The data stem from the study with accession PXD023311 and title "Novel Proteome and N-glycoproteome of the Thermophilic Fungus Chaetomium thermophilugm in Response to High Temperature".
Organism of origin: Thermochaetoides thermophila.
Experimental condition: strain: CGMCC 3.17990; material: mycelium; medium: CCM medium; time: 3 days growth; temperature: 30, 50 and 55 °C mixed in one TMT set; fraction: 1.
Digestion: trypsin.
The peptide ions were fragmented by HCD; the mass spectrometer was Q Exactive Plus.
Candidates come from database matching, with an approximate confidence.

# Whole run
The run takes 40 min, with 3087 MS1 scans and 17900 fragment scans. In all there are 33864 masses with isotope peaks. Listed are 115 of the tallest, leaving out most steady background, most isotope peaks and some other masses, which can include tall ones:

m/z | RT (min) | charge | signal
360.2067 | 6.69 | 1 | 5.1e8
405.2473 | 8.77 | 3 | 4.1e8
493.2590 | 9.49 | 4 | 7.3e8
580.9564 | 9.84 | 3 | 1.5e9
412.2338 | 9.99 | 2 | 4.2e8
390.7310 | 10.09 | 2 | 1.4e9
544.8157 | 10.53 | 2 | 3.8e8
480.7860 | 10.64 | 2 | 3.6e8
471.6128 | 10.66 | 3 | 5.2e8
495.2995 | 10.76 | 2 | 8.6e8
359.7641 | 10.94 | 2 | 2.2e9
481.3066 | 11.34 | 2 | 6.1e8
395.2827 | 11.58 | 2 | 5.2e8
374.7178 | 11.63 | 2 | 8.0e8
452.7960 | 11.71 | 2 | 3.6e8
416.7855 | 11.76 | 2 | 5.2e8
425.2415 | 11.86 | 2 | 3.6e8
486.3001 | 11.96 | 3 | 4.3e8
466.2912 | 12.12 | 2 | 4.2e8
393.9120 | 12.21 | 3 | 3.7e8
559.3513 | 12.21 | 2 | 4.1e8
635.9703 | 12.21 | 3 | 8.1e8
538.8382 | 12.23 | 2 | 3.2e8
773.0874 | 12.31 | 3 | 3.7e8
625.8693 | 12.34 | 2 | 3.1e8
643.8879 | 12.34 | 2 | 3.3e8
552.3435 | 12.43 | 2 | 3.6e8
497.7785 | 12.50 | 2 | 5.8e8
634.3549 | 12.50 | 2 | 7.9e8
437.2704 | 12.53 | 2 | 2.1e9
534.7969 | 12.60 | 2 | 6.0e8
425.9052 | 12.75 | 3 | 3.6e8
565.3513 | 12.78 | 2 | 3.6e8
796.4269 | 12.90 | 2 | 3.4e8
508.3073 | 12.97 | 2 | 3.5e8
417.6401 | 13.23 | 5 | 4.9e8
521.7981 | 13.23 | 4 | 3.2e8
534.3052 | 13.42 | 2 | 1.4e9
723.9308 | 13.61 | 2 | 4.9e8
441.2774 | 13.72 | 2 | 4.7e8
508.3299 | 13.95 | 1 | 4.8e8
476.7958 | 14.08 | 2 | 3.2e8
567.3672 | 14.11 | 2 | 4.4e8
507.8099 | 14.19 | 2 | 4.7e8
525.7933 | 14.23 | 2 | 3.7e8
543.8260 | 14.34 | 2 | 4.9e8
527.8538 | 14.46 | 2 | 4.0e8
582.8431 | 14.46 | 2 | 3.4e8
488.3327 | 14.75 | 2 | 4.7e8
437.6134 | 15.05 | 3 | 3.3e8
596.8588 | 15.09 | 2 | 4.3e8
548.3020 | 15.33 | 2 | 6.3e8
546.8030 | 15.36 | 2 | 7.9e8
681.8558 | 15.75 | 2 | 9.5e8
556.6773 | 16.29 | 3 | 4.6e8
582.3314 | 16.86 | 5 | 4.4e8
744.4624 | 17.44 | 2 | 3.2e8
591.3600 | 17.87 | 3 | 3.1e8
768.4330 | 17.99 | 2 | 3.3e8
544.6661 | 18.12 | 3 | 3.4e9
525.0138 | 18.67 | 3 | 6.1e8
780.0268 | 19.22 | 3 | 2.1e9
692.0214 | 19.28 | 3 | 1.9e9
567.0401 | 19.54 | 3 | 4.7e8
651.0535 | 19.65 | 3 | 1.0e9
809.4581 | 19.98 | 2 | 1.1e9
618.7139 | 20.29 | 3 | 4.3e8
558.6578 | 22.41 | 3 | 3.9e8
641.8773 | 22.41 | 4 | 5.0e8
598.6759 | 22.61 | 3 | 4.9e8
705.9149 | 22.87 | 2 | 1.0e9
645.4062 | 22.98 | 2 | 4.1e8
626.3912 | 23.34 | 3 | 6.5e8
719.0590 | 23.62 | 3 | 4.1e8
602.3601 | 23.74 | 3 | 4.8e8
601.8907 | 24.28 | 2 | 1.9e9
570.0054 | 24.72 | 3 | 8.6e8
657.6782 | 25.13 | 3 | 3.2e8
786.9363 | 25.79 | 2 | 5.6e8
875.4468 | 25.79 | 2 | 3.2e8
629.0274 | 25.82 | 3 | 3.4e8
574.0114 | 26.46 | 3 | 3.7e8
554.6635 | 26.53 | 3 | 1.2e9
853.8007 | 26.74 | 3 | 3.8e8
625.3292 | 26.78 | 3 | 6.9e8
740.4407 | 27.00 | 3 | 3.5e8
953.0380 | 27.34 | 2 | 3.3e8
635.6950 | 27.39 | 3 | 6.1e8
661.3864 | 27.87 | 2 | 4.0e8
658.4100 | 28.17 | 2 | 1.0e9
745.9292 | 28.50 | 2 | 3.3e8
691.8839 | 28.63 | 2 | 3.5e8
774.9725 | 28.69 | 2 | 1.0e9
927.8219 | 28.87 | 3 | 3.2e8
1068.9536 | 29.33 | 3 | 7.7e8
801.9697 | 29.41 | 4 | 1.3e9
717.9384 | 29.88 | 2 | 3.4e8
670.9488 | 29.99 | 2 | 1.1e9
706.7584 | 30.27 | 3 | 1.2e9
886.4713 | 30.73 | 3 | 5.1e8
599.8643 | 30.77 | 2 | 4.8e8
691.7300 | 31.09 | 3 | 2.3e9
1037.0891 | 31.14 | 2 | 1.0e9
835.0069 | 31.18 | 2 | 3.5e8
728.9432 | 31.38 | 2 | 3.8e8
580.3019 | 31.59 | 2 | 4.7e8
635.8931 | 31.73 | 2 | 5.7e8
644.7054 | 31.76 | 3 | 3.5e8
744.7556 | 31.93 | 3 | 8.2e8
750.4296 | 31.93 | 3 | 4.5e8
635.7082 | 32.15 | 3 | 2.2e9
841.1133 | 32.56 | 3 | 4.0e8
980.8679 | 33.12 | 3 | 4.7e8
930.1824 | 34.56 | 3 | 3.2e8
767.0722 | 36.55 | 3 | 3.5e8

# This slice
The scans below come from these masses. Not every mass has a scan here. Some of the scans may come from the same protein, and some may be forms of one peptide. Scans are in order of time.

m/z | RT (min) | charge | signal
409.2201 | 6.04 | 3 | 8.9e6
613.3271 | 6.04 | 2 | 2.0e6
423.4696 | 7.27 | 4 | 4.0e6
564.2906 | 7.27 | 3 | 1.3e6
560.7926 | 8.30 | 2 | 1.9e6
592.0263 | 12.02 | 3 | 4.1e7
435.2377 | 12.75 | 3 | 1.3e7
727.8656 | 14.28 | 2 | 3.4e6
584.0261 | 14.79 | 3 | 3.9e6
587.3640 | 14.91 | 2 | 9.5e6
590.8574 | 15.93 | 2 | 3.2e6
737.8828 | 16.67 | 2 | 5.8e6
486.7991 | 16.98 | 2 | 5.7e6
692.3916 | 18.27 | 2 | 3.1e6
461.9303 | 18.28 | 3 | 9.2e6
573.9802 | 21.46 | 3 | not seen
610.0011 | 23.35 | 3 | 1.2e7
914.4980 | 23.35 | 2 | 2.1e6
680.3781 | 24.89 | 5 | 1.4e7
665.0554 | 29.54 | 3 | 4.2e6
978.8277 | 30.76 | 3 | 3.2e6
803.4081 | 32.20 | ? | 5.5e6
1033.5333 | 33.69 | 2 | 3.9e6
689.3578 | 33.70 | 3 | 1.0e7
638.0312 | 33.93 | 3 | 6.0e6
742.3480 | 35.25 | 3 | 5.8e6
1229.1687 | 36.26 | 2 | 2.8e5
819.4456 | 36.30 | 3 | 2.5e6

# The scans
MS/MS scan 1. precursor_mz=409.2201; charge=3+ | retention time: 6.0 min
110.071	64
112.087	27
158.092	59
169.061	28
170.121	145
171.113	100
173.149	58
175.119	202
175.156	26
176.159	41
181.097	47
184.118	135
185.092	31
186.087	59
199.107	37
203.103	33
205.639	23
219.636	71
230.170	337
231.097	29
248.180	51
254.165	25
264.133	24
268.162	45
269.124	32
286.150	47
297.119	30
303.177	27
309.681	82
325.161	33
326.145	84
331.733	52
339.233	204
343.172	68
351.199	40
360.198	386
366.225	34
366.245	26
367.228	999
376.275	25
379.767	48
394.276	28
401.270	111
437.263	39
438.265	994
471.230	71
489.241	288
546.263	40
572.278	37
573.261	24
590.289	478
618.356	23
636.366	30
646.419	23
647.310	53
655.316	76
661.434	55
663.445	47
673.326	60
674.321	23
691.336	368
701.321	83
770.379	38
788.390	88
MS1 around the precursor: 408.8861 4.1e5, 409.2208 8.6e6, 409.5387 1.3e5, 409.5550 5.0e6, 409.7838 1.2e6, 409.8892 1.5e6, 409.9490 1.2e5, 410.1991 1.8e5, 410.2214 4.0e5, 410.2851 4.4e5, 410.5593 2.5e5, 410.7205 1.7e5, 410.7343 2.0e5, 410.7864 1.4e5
Assignments: 175.119 (y1), 303.177 (y2), 360.198 (y3), 489.241 (y4), 590.289 (y5), 691.336 (y6), 788.390 (y7), 367.228 (b1), 184.118 (b1²⁺), 438.265 (b2), 219.636 (b2²⁺), 268.162 (b3²⁺), 636.366 (b4), 158.092 (y1-NH3), 286.150 (y2-NH3), 343.172 (y3-NH3), 471.230 (y4-H2O), 572.278 (y5-H2O), 573.261 (y5-NH3), 673.326 (y6-H2O), 770.379 (y7-H2O), 618.356 (b4-H2O), 309.681 (b4-H2O²⁺), 339.233 (a1), 171.113 (internal PT-CO), 181.097 (internal PT-H2O), 185.092 (internal TT-H2O), 186.087 (internal GQ), 199.107 (internal PT), 203.103 (internal TT), 231.097 (internal TE), 110.071 (immonium H), 112.087 (immonium R-NH3), 230.170 (tag ion)
Suggested sequence: [+229.1629]-HAPTTEGQR (confidence 99%)

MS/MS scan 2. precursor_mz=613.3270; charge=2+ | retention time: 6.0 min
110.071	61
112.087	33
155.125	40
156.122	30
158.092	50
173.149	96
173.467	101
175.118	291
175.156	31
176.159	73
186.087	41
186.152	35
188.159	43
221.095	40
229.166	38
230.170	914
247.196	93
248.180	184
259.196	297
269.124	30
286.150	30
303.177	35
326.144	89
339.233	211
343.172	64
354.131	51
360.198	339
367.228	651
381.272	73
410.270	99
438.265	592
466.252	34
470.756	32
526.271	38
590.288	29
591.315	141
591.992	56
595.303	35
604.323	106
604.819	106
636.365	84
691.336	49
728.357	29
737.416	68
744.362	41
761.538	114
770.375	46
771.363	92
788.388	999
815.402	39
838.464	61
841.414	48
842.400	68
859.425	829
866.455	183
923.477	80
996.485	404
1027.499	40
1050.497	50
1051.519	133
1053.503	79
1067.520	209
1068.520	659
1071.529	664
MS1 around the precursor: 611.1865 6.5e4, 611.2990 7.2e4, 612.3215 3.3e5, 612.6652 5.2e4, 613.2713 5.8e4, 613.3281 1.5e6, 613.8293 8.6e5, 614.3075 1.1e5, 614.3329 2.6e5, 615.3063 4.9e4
Same neutral mass as scan 1, at another charge and at about the same time. Recurring here: that scan's b2, b4, y1, y2, y3, y5, y6 and y7.
Assignments: 175.118 (y1), 303.177 (y2), 360.198 (y3), 590.288 (y5), 691.336 (y6), 788.388 (y7), 859.425 (y8), 367.228 (b1), 438.265 (b2), 636.365 (b4), 737.416 (b5), 866.455 (b6), 923.477 (b7), 526.271 (b8²⁺), 158.092 (y1-NH3), 286.150 (y2-NH3), 343.172 (y3-NH3), 770.375 (y7-H2O), 771.363 (y7-NH3), 841.414 (y8-H2O), 842.400 (y8-NH3), 339.233 (a1), 410.270 (a2), 838.464 (a6), 604.323 (parent-H2O²⁺), 604.819 (parent-NH3²⁺), 186.087 (internal GQ), 110.071 (immonium H), 112.087 (immonium R-NH3), 230.170 (tag ion)
Suggested sequence: [+229.1629]-HAPTTEGQR (confidence 99%)

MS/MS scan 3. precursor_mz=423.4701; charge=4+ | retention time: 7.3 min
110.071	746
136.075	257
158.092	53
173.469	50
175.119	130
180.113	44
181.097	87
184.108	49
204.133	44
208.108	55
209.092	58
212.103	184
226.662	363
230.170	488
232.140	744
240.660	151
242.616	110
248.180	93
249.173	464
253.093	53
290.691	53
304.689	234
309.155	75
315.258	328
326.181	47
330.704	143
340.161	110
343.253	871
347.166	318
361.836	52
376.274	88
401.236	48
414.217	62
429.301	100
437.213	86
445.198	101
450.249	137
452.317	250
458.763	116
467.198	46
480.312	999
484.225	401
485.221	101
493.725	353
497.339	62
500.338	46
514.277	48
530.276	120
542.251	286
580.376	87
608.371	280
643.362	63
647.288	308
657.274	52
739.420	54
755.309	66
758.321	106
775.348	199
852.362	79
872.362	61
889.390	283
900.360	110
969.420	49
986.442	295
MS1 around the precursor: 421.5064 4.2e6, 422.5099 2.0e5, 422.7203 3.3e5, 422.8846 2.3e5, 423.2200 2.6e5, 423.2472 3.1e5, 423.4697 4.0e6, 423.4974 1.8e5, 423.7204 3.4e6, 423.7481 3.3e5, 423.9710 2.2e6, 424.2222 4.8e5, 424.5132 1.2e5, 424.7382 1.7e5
Assignments: 175.119 (y1), 232.140 (y2), 347.166 (y3), 484.225 (y4), 242.616 (y4²⁺), 647.288 (y5), 775.348 (y6), 889.390 (y7), 445.198 (y7²⁺), 986.442 (y8), 493.725 (y8²⁺), 542.251 (y9²⁺), 361.836 (y9³⁺), 343.253 (b1), 480.312 (b2), 240.660 (b2²⁺), 608.371 (b3), 304.689 (b3²⁺), 458.763 (b6²⁺), 158.092 (y1-NH3), 467.198 (y4-NH3), 758.321 (y6-NH3), 872.362 (y7-NH3), 969.420 (y8-NH3), 450.249 (b6-NH3²⁺), 514.277 (b7-NH3²⁺), 315.258 (a1), 452.317 (a2), 580.376 (a3), 184.108 (internal PN-CO), 212.103 (internal PN), 253.093 (internal HD), 309.155 (internal PPN), 340.161 (internal PNQ), 437.213 (internal QPPN), 755.309 (internal PNQYHD), 110.071 (immonium H), 136.075 (immonium Y), 230.170 (tag ion)
Suggested sequence: [+229.1629]-IHQPPNQYHDGR (confidence 99%)

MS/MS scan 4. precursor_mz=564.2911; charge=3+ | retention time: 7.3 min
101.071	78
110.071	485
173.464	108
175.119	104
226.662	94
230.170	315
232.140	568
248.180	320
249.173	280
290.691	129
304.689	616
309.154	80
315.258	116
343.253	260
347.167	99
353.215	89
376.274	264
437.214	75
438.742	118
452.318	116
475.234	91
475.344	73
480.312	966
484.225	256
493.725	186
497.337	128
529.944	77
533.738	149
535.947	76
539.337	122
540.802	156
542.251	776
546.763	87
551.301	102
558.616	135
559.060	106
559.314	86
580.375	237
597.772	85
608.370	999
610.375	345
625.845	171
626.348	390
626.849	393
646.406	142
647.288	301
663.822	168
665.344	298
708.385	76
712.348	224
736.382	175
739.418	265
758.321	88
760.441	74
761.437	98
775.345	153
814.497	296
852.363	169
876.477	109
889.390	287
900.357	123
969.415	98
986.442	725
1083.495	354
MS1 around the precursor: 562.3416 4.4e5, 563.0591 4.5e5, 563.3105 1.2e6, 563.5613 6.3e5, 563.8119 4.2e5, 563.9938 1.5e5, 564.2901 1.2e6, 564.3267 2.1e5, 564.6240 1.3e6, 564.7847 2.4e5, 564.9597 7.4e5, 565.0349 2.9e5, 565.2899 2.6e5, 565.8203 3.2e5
Same neutral mass as scan 3, at another charge and at about the same time. Recurring here: that scan's y3, y4, y5, y6, y7, y8, y8²⁺ and y9²⁺.
Assignments: 175.119 (y1), 232.140 (y2), 347.167 (y3), 484.225 (y4), 647.288 (y5), 775.345 (y6), 889.390 (y7), 986.442 (y8), 493.725 (y8²⁺), 1083.495 (y9), 542.251 (y9²⁺), 343.253 (b1), 480.312 (b2), 608.370 (b3), 304.689 (b3²⁺), 353.215 (b4²⁺), 758.321 (y6-NH3), 969.415 (y8-NH3), 533.738 (y9-NH3²⁺), 597.772 (y10-NH3²⁺), 315.258 (a1), 452.318 (a2), 580.375 (a3), 558.616 (parent-NH3³⁺), 309.154 (internal PPN), 437.214 (internal QPPN), 101.071 (immonium Q), 110.071 (immonium H), 230.170 (tag ion)
Suggested sequence: [+229.1629]-IHQPPNQYHDGR (confidence 99%)

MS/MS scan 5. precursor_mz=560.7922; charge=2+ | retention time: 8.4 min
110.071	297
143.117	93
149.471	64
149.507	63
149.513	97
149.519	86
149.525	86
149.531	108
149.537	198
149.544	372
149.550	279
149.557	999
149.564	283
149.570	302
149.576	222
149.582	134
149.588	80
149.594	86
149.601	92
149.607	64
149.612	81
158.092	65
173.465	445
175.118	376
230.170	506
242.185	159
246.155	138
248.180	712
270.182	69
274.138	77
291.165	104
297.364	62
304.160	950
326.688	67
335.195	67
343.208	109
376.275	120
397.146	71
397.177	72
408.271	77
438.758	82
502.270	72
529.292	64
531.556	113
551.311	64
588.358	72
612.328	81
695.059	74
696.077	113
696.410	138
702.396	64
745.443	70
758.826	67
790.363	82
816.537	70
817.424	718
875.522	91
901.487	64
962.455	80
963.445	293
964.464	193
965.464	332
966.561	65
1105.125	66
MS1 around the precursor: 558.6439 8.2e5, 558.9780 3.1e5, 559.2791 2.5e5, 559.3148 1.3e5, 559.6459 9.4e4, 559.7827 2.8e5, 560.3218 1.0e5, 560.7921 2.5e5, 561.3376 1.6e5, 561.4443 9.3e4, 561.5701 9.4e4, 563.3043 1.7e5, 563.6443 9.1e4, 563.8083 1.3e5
Assignments: 175.118 (y1), 304.160 (y2), 790.363 (y7), 588.358 (b4), 702.396 (b5), 817.424 (b6), 158.092 (y1-NH3), 230.170 (tag ion)
Suggested sequence: [+229.1629]-TGLSNDER (confidence 70%)

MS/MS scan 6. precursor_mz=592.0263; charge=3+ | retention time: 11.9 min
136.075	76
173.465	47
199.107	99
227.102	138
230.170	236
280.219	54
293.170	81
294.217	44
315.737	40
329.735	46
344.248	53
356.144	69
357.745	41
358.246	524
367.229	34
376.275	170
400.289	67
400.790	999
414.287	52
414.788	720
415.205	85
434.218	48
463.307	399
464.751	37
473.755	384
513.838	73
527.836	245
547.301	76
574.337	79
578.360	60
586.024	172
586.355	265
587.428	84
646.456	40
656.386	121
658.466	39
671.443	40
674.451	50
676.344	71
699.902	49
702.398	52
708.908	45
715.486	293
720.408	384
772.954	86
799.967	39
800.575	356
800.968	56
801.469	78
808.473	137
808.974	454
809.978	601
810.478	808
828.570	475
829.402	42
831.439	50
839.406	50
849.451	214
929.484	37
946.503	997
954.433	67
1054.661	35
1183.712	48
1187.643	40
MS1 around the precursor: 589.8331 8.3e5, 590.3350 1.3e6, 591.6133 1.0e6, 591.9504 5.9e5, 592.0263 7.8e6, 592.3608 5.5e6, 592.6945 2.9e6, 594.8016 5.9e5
Assignments: 376.275 (y1), 463.307 (y2), 720.408 (y4), 849.451 (y5), 946.503 (y6), 473.755 (y6²⁺), 1187.643 (y9), 587.428 (b1), 294.217 (b1²⁺), 658.466 (b2), 329.735 (b2²⁺), 715.486 (b3), 358.246 (b3²⁺), 828.570 (b4), 414.788 (b4²⁺), 1054.661 (b6), 527.836 (b6²⁺), 1183.712 (b7), 656.386 (b8²⁺), 699.902 (b9²⁺), 574.337 (y3-NH3), 702.398 (y4-H2O), 831.439 (y5-H2O), 929.484 (y6-NH3), 464.751 (y6-H2O²⁺), 800.575 (a4), 586.024 (parent-H2O³⁺), 586.355 (parent-NH3³⁺), 199.107 (internal PE-CO), 227.102 (internal PE), 356.144 (internal PEE), 230.170 (tag ion)
Suggested sequence: [+229.1629]-K[+229.1629]AGIPEEQSK[+229.1629] (confidence 99%)

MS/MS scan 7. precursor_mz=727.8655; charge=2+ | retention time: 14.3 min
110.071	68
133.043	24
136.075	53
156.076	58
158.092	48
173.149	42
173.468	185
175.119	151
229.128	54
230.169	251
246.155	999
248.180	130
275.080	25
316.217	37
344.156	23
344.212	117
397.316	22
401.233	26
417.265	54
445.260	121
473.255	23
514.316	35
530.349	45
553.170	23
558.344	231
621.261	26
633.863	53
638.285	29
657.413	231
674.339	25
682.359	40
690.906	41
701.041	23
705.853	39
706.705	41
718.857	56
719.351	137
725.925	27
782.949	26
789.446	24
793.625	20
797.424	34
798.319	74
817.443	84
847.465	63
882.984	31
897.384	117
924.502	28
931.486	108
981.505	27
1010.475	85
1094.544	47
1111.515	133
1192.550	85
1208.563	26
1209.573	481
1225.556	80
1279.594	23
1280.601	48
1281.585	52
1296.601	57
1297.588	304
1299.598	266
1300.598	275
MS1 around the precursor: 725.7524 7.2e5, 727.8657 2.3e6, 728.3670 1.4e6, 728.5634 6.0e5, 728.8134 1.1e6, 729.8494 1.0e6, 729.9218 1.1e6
Assignments: 175.119 (y1), 246.155 (y2), 638.285 (y5), 798.319 (y6), 897.384 (y7), 1010.475 (y8), 1111.515 (y9), 344.212 (b1), 445.260 (b2), 558.344 (b3), 657.413 (b4), 817.443 (b5), 931.486 (b6), 1094.544 (b7), 1209.573 (b8), 1280.601 (b9), 158.092 (y1-NH3), 229.128 (y2-NH3), 344.156 (y3-NH3), 621.261 (y5-NH3), 1192.550 (b8-NH3), 316.217 (a1), 417.265 (a2), 530.349 (a3), 789.446 (a5), 718.857 (parent-H2O²⁺), 719.351 (parent-NH3²⁺), 275.080 (internal C[+57.0215]N), 553.170 (internal C[+57.0215]NYD), 133.043 (immonium C(cam)), 136.075 (immonium Y), 230.169 (tag ion)
Suggested sequence: [+229.1629]-NTIVC[+57.0215]NYDAR (confidence 99%)

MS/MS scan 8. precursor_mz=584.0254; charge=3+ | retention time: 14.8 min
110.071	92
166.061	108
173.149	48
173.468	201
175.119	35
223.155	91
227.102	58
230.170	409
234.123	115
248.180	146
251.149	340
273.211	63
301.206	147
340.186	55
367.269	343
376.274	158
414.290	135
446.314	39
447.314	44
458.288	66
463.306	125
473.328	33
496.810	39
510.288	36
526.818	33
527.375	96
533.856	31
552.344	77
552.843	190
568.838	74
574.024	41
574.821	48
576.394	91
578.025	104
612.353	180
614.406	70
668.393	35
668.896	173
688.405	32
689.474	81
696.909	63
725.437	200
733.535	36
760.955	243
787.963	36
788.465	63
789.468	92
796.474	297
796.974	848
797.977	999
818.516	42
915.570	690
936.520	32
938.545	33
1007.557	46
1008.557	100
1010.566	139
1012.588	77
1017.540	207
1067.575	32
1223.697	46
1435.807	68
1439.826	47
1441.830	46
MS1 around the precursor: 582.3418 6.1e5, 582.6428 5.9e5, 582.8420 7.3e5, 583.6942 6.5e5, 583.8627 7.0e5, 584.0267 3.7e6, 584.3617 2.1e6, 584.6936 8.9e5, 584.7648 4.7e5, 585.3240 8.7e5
Assignments: 376.274 (y1), 733.535 (y2), 367.269 (y2²⁺), 496.810 (y5²⁺), 568.838 (y7²⁺), 1223.697 (y8), 612.353 (y8²⁺), 668.896 (y9²⁺), 725.437 (y10²⁺), 301.206 (b1), 414.290 (b2), 527.375 (b3), 614.406 (b4), 1017.540 (b9), 273.211 (a1), 578.025 (parent-H2O³⁺), 230.170 (tag ion)
Suggested sequence: [+229.1629]-ALLSGSSGDK[+229.1629]K[+229.1629] (confidence 99%)

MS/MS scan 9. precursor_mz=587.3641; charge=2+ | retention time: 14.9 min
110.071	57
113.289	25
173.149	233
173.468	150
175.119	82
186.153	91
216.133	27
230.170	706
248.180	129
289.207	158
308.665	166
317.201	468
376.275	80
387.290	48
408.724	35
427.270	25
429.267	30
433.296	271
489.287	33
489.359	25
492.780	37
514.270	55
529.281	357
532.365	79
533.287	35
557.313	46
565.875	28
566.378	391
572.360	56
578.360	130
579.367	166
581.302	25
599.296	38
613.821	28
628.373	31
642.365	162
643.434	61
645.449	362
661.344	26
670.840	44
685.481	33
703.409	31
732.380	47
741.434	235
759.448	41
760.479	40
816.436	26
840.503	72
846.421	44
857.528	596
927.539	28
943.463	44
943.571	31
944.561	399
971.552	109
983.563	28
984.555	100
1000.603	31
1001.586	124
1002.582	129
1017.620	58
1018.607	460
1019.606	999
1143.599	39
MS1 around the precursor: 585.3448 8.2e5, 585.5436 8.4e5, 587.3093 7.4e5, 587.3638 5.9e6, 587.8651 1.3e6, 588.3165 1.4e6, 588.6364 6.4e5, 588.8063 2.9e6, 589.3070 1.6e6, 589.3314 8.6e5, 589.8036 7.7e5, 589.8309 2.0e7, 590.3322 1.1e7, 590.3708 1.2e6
Assignments: nothing assigned
Suggested sequence: no confident match

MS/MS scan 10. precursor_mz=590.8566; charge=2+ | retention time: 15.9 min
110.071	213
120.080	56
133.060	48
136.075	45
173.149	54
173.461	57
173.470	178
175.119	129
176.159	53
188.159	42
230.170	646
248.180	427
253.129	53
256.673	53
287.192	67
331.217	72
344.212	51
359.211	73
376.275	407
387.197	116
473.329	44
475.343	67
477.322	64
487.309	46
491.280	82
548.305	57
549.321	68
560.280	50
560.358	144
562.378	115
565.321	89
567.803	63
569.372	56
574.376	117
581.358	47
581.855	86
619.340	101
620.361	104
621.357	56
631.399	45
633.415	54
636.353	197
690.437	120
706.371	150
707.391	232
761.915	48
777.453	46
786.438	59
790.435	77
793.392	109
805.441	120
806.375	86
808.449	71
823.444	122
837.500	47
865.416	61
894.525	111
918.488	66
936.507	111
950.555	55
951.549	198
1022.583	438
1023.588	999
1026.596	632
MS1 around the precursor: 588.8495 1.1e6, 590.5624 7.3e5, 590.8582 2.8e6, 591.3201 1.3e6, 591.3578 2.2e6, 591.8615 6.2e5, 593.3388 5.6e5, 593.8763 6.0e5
Assignments: 376.275 (y1), 475.343 (y2), 562.378 (y3), 633.415 (y4), 690.437 (y5), 837.500 (y6), 894.525 (y7), 287.192 (b1), 344.212 (b2), 491.280 (b3), 548.305 (b4), 619.340 (b5), 706.371 (b6), 805.441 (b7), 581.855 (parent-H2O²⁺), 120.080 (immonium F), 230.170 (tag ion)
Suggested sequence: [+229.1629]-GGFGASVK[+229.1629] (confidence 99%)

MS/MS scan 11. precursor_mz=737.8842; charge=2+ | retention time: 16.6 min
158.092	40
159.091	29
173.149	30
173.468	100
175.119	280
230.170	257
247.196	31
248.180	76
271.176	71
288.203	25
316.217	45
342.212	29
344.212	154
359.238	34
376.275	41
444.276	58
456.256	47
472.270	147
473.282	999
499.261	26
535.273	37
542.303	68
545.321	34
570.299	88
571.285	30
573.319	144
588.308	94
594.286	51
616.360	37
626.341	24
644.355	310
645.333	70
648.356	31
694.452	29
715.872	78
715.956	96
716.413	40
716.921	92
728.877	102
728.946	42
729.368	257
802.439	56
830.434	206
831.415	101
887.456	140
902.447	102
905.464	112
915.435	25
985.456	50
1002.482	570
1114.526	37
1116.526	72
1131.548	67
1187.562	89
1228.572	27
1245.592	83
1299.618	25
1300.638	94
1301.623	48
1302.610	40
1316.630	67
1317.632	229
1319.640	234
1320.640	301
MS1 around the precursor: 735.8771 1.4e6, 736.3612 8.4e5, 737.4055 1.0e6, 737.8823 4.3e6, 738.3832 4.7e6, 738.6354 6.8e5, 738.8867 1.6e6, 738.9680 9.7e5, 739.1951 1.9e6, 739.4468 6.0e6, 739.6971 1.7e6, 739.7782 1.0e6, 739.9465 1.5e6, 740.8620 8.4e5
Assignments: 175.119 (y1), 288.203 (y2), 359.238 (y3), 473.282 (y4), 588.308 (y5), 645.333 (y6), 831.415 (y7), 902.447 (y8), 1131.548 (y10), 344.212 (b1), 472.270 (b2), 573.319 (b3), 644.355 (b4), 830.434 (b5), 887.456 (b6), 1002.482 (b7), 1116.526 (b8), 1187.562 (b9), 1300.638 (b10), 158.092 (y1-NH3), 271.176 (y2-NH3), 342.212 (y3-NH3), 456.256 (y4-NH3), 571.285 (y5-NH3), 1114.526 (y10-NH3), 626.341 (b4-H2O), 985.456 (b7-NH3), 316.217 (a1), 444.276 (a2), 545.321 (a3), 616.360 (a4), 802.439 (a5), 728.877 (parent-H2O²⁺), 729.368 (parent-NH3²⁺), 159.091 (immonium W), 230.170 (tag ion)
Suggested sequence: [+229.1629]-NQTAWGN[+0.9840]NALR (confidence 99%)

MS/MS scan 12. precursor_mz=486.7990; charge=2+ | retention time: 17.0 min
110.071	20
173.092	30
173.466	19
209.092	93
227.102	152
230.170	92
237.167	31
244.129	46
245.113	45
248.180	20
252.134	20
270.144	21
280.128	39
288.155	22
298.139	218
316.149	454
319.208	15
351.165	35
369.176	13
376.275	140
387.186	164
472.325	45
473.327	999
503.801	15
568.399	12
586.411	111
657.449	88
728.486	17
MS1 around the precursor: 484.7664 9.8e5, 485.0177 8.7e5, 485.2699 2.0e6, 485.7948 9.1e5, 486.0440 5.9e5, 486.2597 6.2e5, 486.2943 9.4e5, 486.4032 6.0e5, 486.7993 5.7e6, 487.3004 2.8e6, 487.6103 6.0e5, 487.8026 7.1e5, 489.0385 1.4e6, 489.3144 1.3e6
Assignments: 376.275 (y1), 473.327 (y2), 586.411 (y3), 657.449 (y4), 728.486 (y5), 245.113 (b2), 316.149 (b3), 387.186 (b4), 568.399 (y3-H2O), 227.102 (b2-H2O), 298.139 (b3-H2O), 369.176 (b4-H2O), 288.155 (a3), 173.092 (internal TA), 244.129 (internal TAA), 230.170 (tag ion)
Suggested sequence: [+42.0106]-TTAALPK[+229.1629] (confidence 99%)

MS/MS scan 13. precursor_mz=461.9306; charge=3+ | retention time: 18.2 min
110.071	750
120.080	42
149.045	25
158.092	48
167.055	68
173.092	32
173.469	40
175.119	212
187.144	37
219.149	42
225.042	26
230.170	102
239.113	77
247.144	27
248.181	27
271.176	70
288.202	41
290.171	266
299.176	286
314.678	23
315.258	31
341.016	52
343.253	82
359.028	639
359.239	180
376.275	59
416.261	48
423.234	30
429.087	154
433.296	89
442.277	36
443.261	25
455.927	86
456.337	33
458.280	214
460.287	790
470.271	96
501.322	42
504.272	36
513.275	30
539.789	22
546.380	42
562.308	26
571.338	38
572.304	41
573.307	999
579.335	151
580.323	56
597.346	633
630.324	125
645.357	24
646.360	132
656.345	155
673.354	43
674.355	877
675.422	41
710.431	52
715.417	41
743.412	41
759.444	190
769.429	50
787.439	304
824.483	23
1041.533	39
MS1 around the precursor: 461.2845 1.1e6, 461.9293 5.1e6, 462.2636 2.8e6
Assignments: 175.119 (y1), 288.202 (y2), 359.239 (y3), 460.287 (y4), 597.346 (y5), 299.176 (y5²⁺), 710.431 (y6), 1041.533 (y9), 343.253 (b1), 458.280 (b2), 573.307 (b3), 674.355 (b4), 787.439 (b5), 513.275 (b7²⁺), 158.092 (y1-NH3), 271.176 (y2-NH3), 442.277 (y4-H2O), 443.261 (y4-NH3), 579.335 (y5-H2O), 580.323 (y5-NH3), 290.171 (y5-H2O²⁺), 656.345 (b4-H2O), 769.429 (b5-H2O), 504.272 (b7-H2O²⁺), 539.789 (b8-H2O²⁺), 315.258 (a1), 646.360 (a4), 759.444 (a5), 455.927 (parent-H2O³⁺), 173.092 (internal TA), 239.113 (internal HT), 423.234 (internal IHTA), 110.071 (immonium H), 230.170 (tag ion)
Suggested sequence: [+229.1629]-LDDTIHTALR (confidence 99%)

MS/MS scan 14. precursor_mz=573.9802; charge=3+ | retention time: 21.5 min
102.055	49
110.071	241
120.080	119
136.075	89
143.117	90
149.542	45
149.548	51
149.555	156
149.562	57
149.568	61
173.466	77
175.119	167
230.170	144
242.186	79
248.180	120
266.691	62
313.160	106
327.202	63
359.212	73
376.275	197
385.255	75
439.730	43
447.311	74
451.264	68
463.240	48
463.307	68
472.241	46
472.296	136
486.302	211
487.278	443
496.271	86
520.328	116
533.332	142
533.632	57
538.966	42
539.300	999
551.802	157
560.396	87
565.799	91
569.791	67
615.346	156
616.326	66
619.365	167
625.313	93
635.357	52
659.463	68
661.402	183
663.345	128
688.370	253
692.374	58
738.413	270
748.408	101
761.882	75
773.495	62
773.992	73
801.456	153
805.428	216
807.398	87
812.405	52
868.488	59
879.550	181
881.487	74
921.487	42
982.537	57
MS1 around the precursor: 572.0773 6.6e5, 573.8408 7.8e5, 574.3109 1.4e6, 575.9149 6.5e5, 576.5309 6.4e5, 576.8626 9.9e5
Assignments: 175.119 (y1), 451.264 (y3), 661.402 (y5), 881.487 (y7), 982.537 (y8), 359.212 (b1), 496.271 (b2), 625.313 (b3), 313.160 (b3²⁺), 439.730 (b6-H2O²⁺), 569.791 (b8-H2O²⁺), 102.055 (immonium E), 110.071 (immonium H), 136.075 (immonium Y), 230.170 (tag ion)
Suggested sequence: [+229.1629]-EHELTGYPILYR (confidence 99%)

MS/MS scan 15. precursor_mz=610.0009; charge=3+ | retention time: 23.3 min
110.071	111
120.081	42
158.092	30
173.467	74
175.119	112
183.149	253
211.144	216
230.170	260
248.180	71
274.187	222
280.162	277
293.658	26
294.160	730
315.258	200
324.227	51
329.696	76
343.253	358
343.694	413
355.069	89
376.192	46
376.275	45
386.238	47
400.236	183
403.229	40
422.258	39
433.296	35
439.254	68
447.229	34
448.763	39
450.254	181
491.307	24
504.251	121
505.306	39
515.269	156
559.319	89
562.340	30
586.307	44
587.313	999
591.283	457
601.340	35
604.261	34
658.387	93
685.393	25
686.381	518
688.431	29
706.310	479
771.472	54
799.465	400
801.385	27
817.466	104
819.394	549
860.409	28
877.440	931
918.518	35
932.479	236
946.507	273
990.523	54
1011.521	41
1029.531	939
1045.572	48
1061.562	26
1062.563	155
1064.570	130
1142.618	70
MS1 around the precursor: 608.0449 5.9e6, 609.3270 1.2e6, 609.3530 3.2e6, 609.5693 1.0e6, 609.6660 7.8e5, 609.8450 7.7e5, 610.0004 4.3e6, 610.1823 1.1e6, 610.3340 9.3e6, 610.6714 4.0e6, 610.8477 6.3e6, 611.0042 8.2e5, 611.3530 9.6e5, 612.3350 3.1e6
Assignments: 175.119 (y1), 376.192 (y4), 447.229 (y5), 504.251 (y6), 591.283 (y7), 706.310 (y8), 819.394 (y9), 932.479 (y10), 1029.531 (y11), 515.269 (y11²⁺), 1142.618 (y12), 450.254 (b2), 587.313 (b3), 294.160 (b3²⁺), 686.381 (b4), 343.694 (b4²⁺), 799.465 (b5), 400.236 (b5²⁺), 448.763 (b6²⁺), 505.306 (b7²⁺), 158.092 (y1-NH3), 801.385 (y9-H2O), 1011.521 (y11-H2O), 422.258 (a2), 559.319 (a3), 658.387 (a4), 771.472 (a5), 183.149 (internal LP-CO), 211.144 (internal LP), 324.227 (internal LPL), 439.254 (internal PLLD), 110.071 (immonium H), 230.170 (tag ion)
Suggested sequence: [+229.1629]-GYHVLPLLDSGAGSGR (confidence 99%)

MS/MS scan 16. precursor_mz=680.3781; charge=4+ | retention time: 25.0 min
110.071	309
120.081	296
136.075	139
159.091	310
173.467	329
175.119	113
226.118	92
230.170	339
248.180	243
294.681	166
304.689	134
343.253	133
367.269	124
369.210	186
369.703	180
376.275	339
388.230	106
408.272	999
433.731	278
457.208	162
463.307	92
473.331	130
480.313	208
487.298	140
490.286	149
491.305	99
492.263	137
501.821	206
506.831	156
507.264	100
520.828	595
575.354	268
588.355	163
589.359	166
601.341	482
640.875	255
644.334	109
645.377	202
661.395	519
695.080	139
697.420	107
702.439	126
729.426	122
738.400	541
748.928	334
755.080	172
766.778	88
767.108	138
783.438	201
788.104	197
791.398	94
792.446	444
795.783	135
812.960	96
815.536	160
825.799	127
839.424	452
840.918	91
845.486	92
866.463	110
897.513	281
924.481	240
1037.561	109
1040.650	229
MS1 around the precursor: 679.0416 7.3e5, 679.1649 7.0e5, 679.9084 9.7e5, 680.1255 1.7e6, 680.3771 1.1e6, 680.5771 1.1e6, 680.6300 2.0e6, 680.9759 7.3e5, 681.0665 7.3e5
Assignments: 175.119 (y1), 388.230 (y4), 487.298 (y5), 601.341 (y6), 738.400 (y7), 369.703 (y7²⁺), 924.481 (y8), 1037.561 (y9), 839.424 (y15²⁺), 343.253 (b1), 815.536 (b3), 408.272 (b3²⁺), 1040.650 (b5), 520.828 (b5²⁺), 748.928 (b9²⁺), 792.446 (b10²⁺), 897.513 (b12²⁺), 783.438 (b10-H2O²⁺), 226.118 (internal PQ), 457.208 (internal PPFD), 110.071 (immonium H), 120.081 (immonium F), 159.091 (immonium W), 230.170 (tag ion)
Suggested sequence: [+229.1629]-IK[+229.1629]DPQPPFDSPLWHNVGGVR as its M+1 isotope (confidence 99%)

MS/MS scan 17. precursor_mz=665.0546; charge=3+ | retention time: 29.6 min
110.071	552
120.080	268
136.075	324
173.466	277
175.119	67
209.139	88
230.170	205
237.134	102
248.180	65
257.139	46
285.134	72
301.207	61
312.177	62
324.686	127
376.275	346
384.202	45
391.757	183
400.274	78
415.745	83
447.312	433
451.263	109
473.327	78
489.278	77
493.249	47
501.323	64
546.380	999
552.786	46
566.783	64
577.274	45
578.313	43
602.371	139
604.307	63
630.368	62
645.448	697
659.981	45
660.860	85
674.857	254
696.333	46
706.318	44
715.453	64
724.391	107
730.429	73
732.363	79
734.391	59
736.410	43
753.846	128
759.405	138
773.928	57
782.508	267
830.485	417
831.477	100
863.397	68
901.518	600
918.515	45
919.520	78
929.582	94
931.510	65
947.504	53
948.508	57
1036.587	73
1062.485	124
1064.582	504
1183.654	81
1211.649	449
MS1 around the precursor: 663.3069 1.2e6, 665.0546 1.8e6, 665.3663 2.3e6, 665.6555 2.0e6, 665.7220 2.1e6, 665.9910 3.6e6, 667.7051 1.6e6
Assignments: 376.275 (y1), 447.312 (y2), 546.380 (y3), 645.448 (y4), 782.508 (y5), 391.757 (y5²⁺), 929.582 (y6), 301.207 (b1), 400.274 (b2), 501.323 (b3), 602.371 (b4), 715.453 (b5), 830.485 (b6), 901.518 (b7), 1064.582 (b8), 1211.649 (b9), 674.857 (b10²⁺), 724.391 (b11²⁺), 773.928 (b12²⁺), 473.327 (a3), 1036.587 (a8), 1183.654 (a9), 209.139 (internal HV-CO), 237.134 (internal HV), 257.139 (internal FH-CO), 285.134 (internal FH), 384.202 (internal FHV), 110.071 (immonium H), 120.080 (immonium F), 136.075 (immonium Y), 230.170 (tag ion)
Suggested sequence: [+229.1629]-AVTTIDAYFHVVAK[+229.1629] (confidence 99%)

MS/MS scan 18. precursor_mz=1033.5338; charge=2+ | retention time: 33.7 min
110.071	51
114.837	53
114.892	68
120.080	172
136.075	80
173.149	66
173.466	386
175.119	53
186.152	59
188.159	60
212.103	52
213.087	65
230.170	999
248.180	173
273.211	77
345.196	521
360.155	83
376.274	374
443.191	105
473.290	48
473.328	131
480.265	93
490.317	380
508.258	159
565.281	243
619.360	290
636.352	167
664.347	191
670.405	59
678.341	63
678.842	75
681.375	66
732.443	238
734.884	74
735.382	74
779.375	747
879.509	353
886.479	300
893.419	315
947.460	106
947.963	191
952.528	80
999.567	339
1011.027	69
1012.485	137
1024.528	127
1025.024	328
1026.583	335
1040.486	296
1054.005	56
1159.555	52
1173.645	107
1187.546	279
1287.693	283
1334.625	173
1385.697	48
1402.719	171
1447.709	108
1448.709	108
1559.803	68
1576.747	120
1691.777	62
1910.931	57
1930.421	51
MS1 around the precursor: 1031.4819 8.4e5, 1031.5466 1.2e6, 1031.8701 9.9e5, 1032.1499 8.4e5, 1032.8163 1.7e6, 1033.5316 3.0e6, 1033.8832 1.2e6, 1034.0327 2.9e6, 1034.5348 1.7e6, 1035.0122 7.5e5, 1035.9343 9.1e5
Assignments: 376.274 (y1), 490.317 (y2), 619.360 (y3), 732.443 (y4), 879.509 (y5), 1026.583 (y6), 1173.645 (y7), 1287.693 (y8), 1402.719 (y9), 345.196 (b1), 508.258 (b2), 565.281 (b3), 664.347 (b4), 779.375 (b5), 893.419 (b6), 1040.486 (b7), 1187.546 (b8), 1334.625 (b9), 1447.709 (b10), 1576.747 (b11), 473.290 (y2-NH3), 1385.697 (y9-NH3), 480.265 (a2), 636.352 (a4), 1012.485 (a7), 1159.555 (a8), 1024.528 (parent-H2O²⁺), 1025.024 (parent-NH3²⁺), 120.080 (immonium F), 136.075 (immonium Y), 230.170 (tag ion), 1448.709 (b10 iso1)
Suggested sequence: [+229.1629]-DYGVDNFFFLENK[+229.1629] (confidence 99%)

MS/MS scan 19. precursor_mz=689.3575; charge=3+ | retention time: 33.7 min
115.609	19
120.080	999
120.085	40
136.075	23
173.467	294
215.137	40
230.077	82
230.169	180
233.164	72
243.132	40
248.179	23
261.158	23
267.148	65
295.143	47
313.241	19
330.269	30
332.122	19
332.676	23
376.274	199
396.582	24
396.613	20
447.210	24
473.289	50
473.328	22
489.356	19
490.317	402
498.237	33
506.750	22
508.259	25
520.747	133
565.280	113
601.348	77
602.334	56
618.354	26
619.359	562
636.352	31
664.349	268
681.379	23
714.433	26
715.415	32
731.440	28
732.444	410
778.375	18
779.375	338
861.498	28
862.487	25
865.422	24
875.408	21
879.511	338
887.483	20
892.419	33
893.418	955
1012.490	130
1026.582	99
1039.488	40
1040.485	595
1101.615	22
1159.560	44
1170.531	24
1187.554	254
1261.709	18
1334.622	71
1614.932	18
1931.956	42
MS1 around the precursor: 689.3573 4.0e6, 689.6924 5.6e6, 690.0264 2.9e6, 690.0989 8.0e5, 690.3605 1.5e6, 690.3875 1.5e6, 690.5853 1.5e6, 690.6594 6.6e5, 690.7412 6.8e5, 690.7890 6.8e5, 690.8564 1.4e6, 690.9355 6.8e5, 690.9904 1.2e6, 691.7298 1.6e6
The same neutral mass as scan 18, in a different charge state and at about the same time. The peaks in common include scan 18's b8, b9, y1, y2, y3, y4, y5 and y6.
Assignments: 376.274 (y1), 490.317 (y2), 619.359 (y3), 732.444 (y4), 879.511 (y5), 1026.582 (y6), 508.259 (b2), 565.280 (b3), 664.349 (b4), 779.375 (b5), 893.418 (b6), 1040.485 (b7), 1187.554 (b8), 1334.622 (b9), 473.289 (y2-NH3), 601.348 (y3-H2O), 602.334 (y3-NH3), 714.433 (y4-H2O), 715.415 (y4-NH3), 861.498 (y5-H2O), 862.487 (y5-NH3), 875.408 (b6-H2O), 1170.531 (b8-NH3), 636.352 (a4), 865.422 (a6), 1012.490 (a7), 1159.560 (a8), 215.137 (internal LE-CO), 230.077 (internal DN), 233.164 (internal FL-CO), 243.132 (internal LE), 261.158 (internal FL), 267.148 (internal FF-CO), 295.143 (internal FF), 120.080 (immonium F), 136.075 (immonium Y), 230.169 (tag ion)
Suggested sequence: [+229.1629]-DYGVDNFFFLENK[+229.1629] (confidence 99%)

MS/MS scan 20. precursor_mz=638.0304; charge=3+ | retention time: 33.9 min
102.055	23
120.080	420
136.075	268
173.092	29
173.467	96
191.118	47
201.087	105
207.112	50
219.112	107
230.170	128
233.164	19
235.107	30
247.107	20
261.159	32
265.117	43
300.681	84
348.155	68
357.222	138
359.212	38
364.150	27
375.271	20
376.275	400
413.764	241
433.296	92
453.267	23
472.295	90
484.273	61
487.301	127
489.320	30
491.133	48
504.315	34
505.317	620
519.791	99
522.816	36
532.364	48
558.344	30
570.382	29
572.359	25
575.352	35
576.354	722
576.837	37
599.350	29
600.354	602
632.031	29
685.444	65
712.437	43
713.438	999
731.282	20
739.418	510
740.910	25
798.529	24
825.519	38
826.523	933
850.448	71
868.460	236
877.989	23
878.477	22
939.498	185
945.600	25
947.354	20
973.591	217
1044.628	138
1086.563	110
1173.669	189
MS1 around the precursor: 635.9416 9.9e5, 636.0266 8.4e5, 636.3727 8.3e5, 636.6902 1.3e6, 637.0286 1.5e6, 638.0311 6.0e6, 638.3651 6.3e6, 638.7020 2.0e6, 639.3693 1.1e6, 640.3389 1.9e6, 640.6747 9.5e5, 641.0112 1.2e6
Assignments: 376.275 (y1), 505.317 (y2), 576.354 (y3), 739.418 (y4), 868.460 (y5), 939.498 (y6), 1086.563 (y7), 359.212 (b1), 472.295 (b2), 600.354 (b3), 713.438 (b4), 826.523 (b5), 973.591 (b6), 1044.628 (b7), 1173.669 (b8), 558.344 (y3-H2O), 850.448 (y5-H2O), 572.359 (a3), 685.444 (a4), 798.529 (a5), 945.600 (a6), 632.031 (parent-H2O³⁺), 173.092 (internal AE-CO), 191.118 (internal FA-CO), 201.087 (internal AE), 207.112 (internal YA-CO), 219.112 (internal FA), 233.164 (internal LF-CO), 235.107 (internal YA), 261.159 (internal LF), 348.155 (internal FAE), 364.150 (internal AEY), 102.055 (immonium E), 120.080 (immonium F), 136.075 (immonium Y), 230.170 (tag ion)
Suggested sequence: [+229.1629]-EIQILFAEYAEK[+229.1629] (confidence 99%)

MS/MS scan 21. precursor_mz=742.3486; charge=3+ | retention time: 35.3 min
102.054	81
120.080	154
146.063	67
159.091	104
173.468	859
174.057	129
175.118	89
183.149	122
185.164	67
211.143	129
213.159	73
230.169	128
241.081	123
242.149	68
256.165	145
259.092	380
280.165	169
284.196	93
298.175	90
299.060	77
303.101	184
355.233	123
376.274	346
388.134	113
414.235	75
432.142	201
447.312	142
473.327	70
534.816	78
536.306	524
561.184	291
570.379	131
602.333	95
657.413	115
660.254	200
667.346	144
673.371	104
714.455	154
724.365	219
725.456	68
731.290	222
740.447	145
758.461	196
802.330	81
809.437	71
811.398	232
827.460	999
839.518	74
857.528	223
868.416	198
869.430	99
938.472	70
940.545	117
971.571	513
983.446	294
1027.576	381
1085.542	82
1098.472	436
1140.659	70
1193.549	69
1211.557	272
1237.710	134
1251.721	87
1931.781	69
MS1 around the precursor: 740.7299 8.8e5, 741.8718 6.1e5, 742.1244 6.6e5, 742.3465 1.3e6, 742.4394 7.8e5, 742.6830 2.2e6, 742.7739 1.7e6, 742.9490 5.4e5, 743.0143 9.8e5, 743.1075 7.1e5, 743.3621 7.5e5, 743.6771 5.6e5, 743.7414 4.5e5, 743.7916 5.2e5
Assignments: nothing assigned
Suggested sequence: unknown

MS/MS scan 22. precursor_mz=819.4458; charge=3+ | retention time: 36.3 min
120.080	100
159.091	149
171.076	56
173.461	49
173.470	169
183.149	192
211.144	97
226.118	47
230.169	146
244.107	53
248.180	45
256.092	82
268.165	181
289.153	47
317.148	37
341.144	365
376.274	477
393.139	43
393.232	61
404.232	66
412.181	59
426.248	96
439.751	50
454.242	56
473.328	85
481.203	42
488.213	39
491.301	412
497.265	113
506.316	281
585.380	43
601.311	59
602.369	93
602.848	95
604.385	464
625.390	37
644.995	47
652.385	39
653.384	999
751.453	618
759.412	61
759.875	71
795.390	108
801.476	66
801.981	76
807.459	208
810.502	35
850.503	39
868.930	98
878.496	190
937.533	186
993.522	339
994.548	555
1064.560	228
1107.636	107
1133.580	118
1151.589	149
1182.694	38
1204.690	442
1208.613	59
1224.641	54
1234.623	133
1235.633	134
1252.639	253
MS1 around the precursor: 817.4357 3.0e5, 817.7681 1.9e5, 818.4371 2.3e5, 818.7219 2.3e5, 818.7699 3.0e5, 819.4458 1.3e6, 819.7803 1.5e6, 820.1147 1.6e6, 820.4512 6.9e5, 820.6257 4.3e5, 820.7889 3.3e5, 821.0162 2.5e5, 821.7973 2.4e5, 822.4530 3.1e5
Assignments: 376.274 (y1), 491.301 (y2), 604.385 (y3), 751.453 (y4), 937.533 (y5), 994.548 (y6), 1107.636 (y7), 1204.690 (y8), 602.848 (y8²⁺), 393.232 (b1), 506.316 (b2), 653.384 (b3), 807.459 (b5), 878.496 (b6), 993.522 (b7), 1064.560 (b8), 1151.589 (b9), 1252.639 (b10), 1133.580 (b9-H2O), 1234.623 (b10-H2O), 625.390 (a3), 850.503 (a6), 1224.641 (a10), 183.149 (internal PL-CO), 211.144 (internal PL), 226.118 (internal PGA), 244.107 (internal GW), 268.165 (internal PLG), 341.144 (internal PGAD), 412.181 (internal PGADA), 454.242 (internal PLGW), 601.311 (internal PLGWF), 120.080 (immonium F), 159.091 (immonium W), 230.169 (tag ion), 1235.633 (b10-H2O iso1)
Suggested sequence: [+229.1629]-YIFPGADASTPLGWFIDK[+229.1629] (confidence 99%)

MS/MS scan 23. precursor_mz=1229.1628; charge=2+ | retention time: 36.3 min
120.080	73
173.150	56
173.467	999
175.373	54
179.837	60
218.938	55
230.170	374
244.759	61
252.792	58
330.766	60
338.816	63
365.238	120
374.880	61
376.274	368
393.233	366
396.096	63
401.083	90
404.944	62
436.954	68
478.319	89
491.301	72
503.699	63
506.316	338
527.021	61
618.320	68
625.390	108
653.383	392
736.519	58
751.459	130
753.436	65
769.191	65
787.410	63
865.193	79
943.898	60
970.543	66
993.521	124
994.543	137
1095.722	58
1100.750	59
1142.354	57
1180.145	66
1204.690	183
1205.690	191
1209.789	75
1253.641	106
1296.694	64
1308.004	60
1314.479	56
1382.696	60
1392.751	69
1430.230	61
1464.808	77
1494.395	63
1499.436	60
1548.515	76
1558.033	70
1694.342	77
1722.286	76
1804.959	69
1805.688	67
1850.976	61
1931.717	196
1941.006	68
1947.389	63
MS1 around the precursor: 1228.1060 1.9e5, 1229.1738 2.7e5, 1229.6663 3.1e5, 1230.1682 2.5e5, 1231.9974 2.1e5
Assignments: 376.274 (y1), 491.301 (y2), 751.459 (y4), 1204.690 (y8), 393.233 (b1), 506.316 (b2), 653.383 (b3), 993.521 (b7), 365.238 (a1), 478.319 (a2), 625.390 (a3), 120.080 (immonium F), 230.170 (tag ion), 1205.690 (y8 iso1)
Suggested sequence: [+229.1629]-YIFPGADASTPLGWFIDK[+229.1629] as its M+1 isotope (confidence 99%)

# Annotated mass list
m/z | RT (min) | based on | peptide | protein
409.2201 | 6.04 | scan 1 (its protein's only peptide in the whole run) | [+229.1629]-HAPTTEGQR | Uncharacterized protein (G0SF96) (rests on one peptide)
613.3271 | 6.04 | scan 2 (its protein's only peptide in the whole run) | [+229.1629]-HAPTTEGQR | Uncharacterized protein (G0SF96) (rests on one peptide)
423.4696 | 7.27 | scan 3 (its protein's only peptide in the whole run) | [+229.1629]-IHQPPNQYHDGR | Uncharacterized protein (G0RZ92) (rests on one peptide)
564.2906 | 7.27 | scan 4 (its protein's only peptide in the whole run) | [+229.1629]-IHQPPNQYHDGR | Uncharacterized protein (G0RZ92) (rests on one peptide)
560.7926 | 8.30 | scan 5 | [+229.1629]-TGLSNDER (uncertain) | Zn(2)-C6 fungal-type domain-containing protein (G0S229), if the peptide is right
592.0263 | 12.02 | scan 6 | [+229.1629]-K[+229.1629]AGIPEEQSK[+229.1629] | sphingolipid C(9)-methyltransferase (G0SFN1)
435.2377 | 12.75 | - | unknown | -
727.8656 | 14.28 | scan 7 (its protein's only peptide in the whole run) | [+229.1629]-NTIVC[+57.0215]NYDAR | Nucleolar protein 2 (G0SHQ0) (rests on one peptide)
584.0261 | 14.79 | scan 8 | [+229.1629]-ALLSGSSGDK[+229.1629]K[+229.1629] | Small conjugating protein ligase-like protein (G0SCM5)
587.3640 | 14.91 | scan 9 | unknown | -
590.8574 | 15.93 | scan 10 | [+229.1629]-GGFGASVK[+229.1629] | Zn(2)-C6 fungal-type domain-containing protein (G0S229)
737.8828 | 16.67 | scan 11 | [+229.1629]-NQTAWGN[+0.9840]NALR | sphingolipid C(9)-methyltransferase (G0SFN1)
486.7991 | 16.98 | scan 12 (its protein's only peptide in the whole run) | [+42.0106]-TTAALPK[+229.1629] | Uncharacterized protein (G0SA76) (rests on one peptide)
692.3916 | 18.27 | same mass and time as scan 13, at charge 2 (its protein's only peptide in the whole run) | [+229.1629]-LDDTIHTALR | Eukaryotic translation initiation factor 3 subunit L (G0S6U7) (rests on one peptide)
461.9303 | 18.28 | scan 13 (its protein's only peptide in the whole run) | [+229.1629]-LDDTIHTALR | Eukaryotic translation initiation factor 3 subunit L (G0S6U7) (rests on one peptide)
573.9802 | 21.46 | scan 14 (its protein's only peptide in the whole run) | [+229.1629]-EHELTGYPILYR | Putative sequence-specific DNA binding protein (G0RZJ5) (rests on one peptide)
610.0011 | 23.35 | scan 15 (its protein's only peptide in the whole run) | [+229.1629]-GYHVLPLLDSGAGSGR | Multifunctional tryptophan biosynthesis protein (G0SFH6) (rests on one peptide)
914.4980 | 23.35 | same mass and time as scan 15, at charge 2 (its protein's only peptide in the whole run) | [+229.1629]-GYHVLPLLDSGAGSGR | Multifunctional tryptophan biosynthesis protein (G0SFH6) (rests on one peptide)
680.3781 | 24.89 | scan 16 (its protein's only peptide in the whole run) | [+229.1629]-IK[+229.1629]DPQPPFDSPLWHNVGGVR as its M+1 isotope | PhoD-like phosphatase metallophosphatase domain-containing protein (G0SF85) (rests on one peptide)
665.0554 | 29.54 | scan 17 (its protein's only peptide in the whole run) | [+229.1629]-AVTTIDAYFHVVAK[+229.1629] | Metalloprotease MEP1-like protein (G0SEK4) (rests on one peptide)
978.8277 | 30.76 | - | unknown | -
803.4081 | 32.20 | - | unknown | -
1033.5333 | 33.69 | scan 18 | [+229.1629]-DYGVDNFFFLENK[+229.1629] | Small conjugating protein ligase-like protein (G0SCM5)
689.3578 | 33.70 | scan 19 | [+229.1629]-DYGVDNFFFLENK[+229.1629] | Small conjugating protein ligase-like protein (G0SCM5)
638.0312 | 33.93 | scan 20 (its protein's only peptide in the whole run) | [+229.1629]-EIQILFAEYAEK[+229.1629] | THUMP domain-containing protein (G0SB11) (rests on one peptide)
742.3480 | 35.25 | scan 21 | unknown | -
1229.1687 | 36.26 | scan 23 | [+229.1629]-YIFPGADASTPLGWFIDK[+229.1629] as its M+1 isotope | sphingolipid C(9)-methyltransferase (G0SFN1)
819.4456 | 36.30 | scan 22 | [+229.1629]-YIFPGADASTPLGWFIDK[+229.1629] | sphingolipid C(9)-methyltransferase (G0SFN1)

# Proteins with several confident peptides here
- Scans 6, 11, 22 and 23: 3 peptides of sphingolipid C(9)-methyltransferase (CTHT_0071450, G0SFN1, Chaetomium thermophilum). These scans cover residues 294-314 and 389-406 of its 527 residues.
- Scans 8, 18 and 19: 2 peptides of Small conjugating protein ligase-like protein (CTHT_0057760, G0SCM5, Chaetomium thermophilum). These scans cover residues 193-205 and 731-741 of its 806 residues.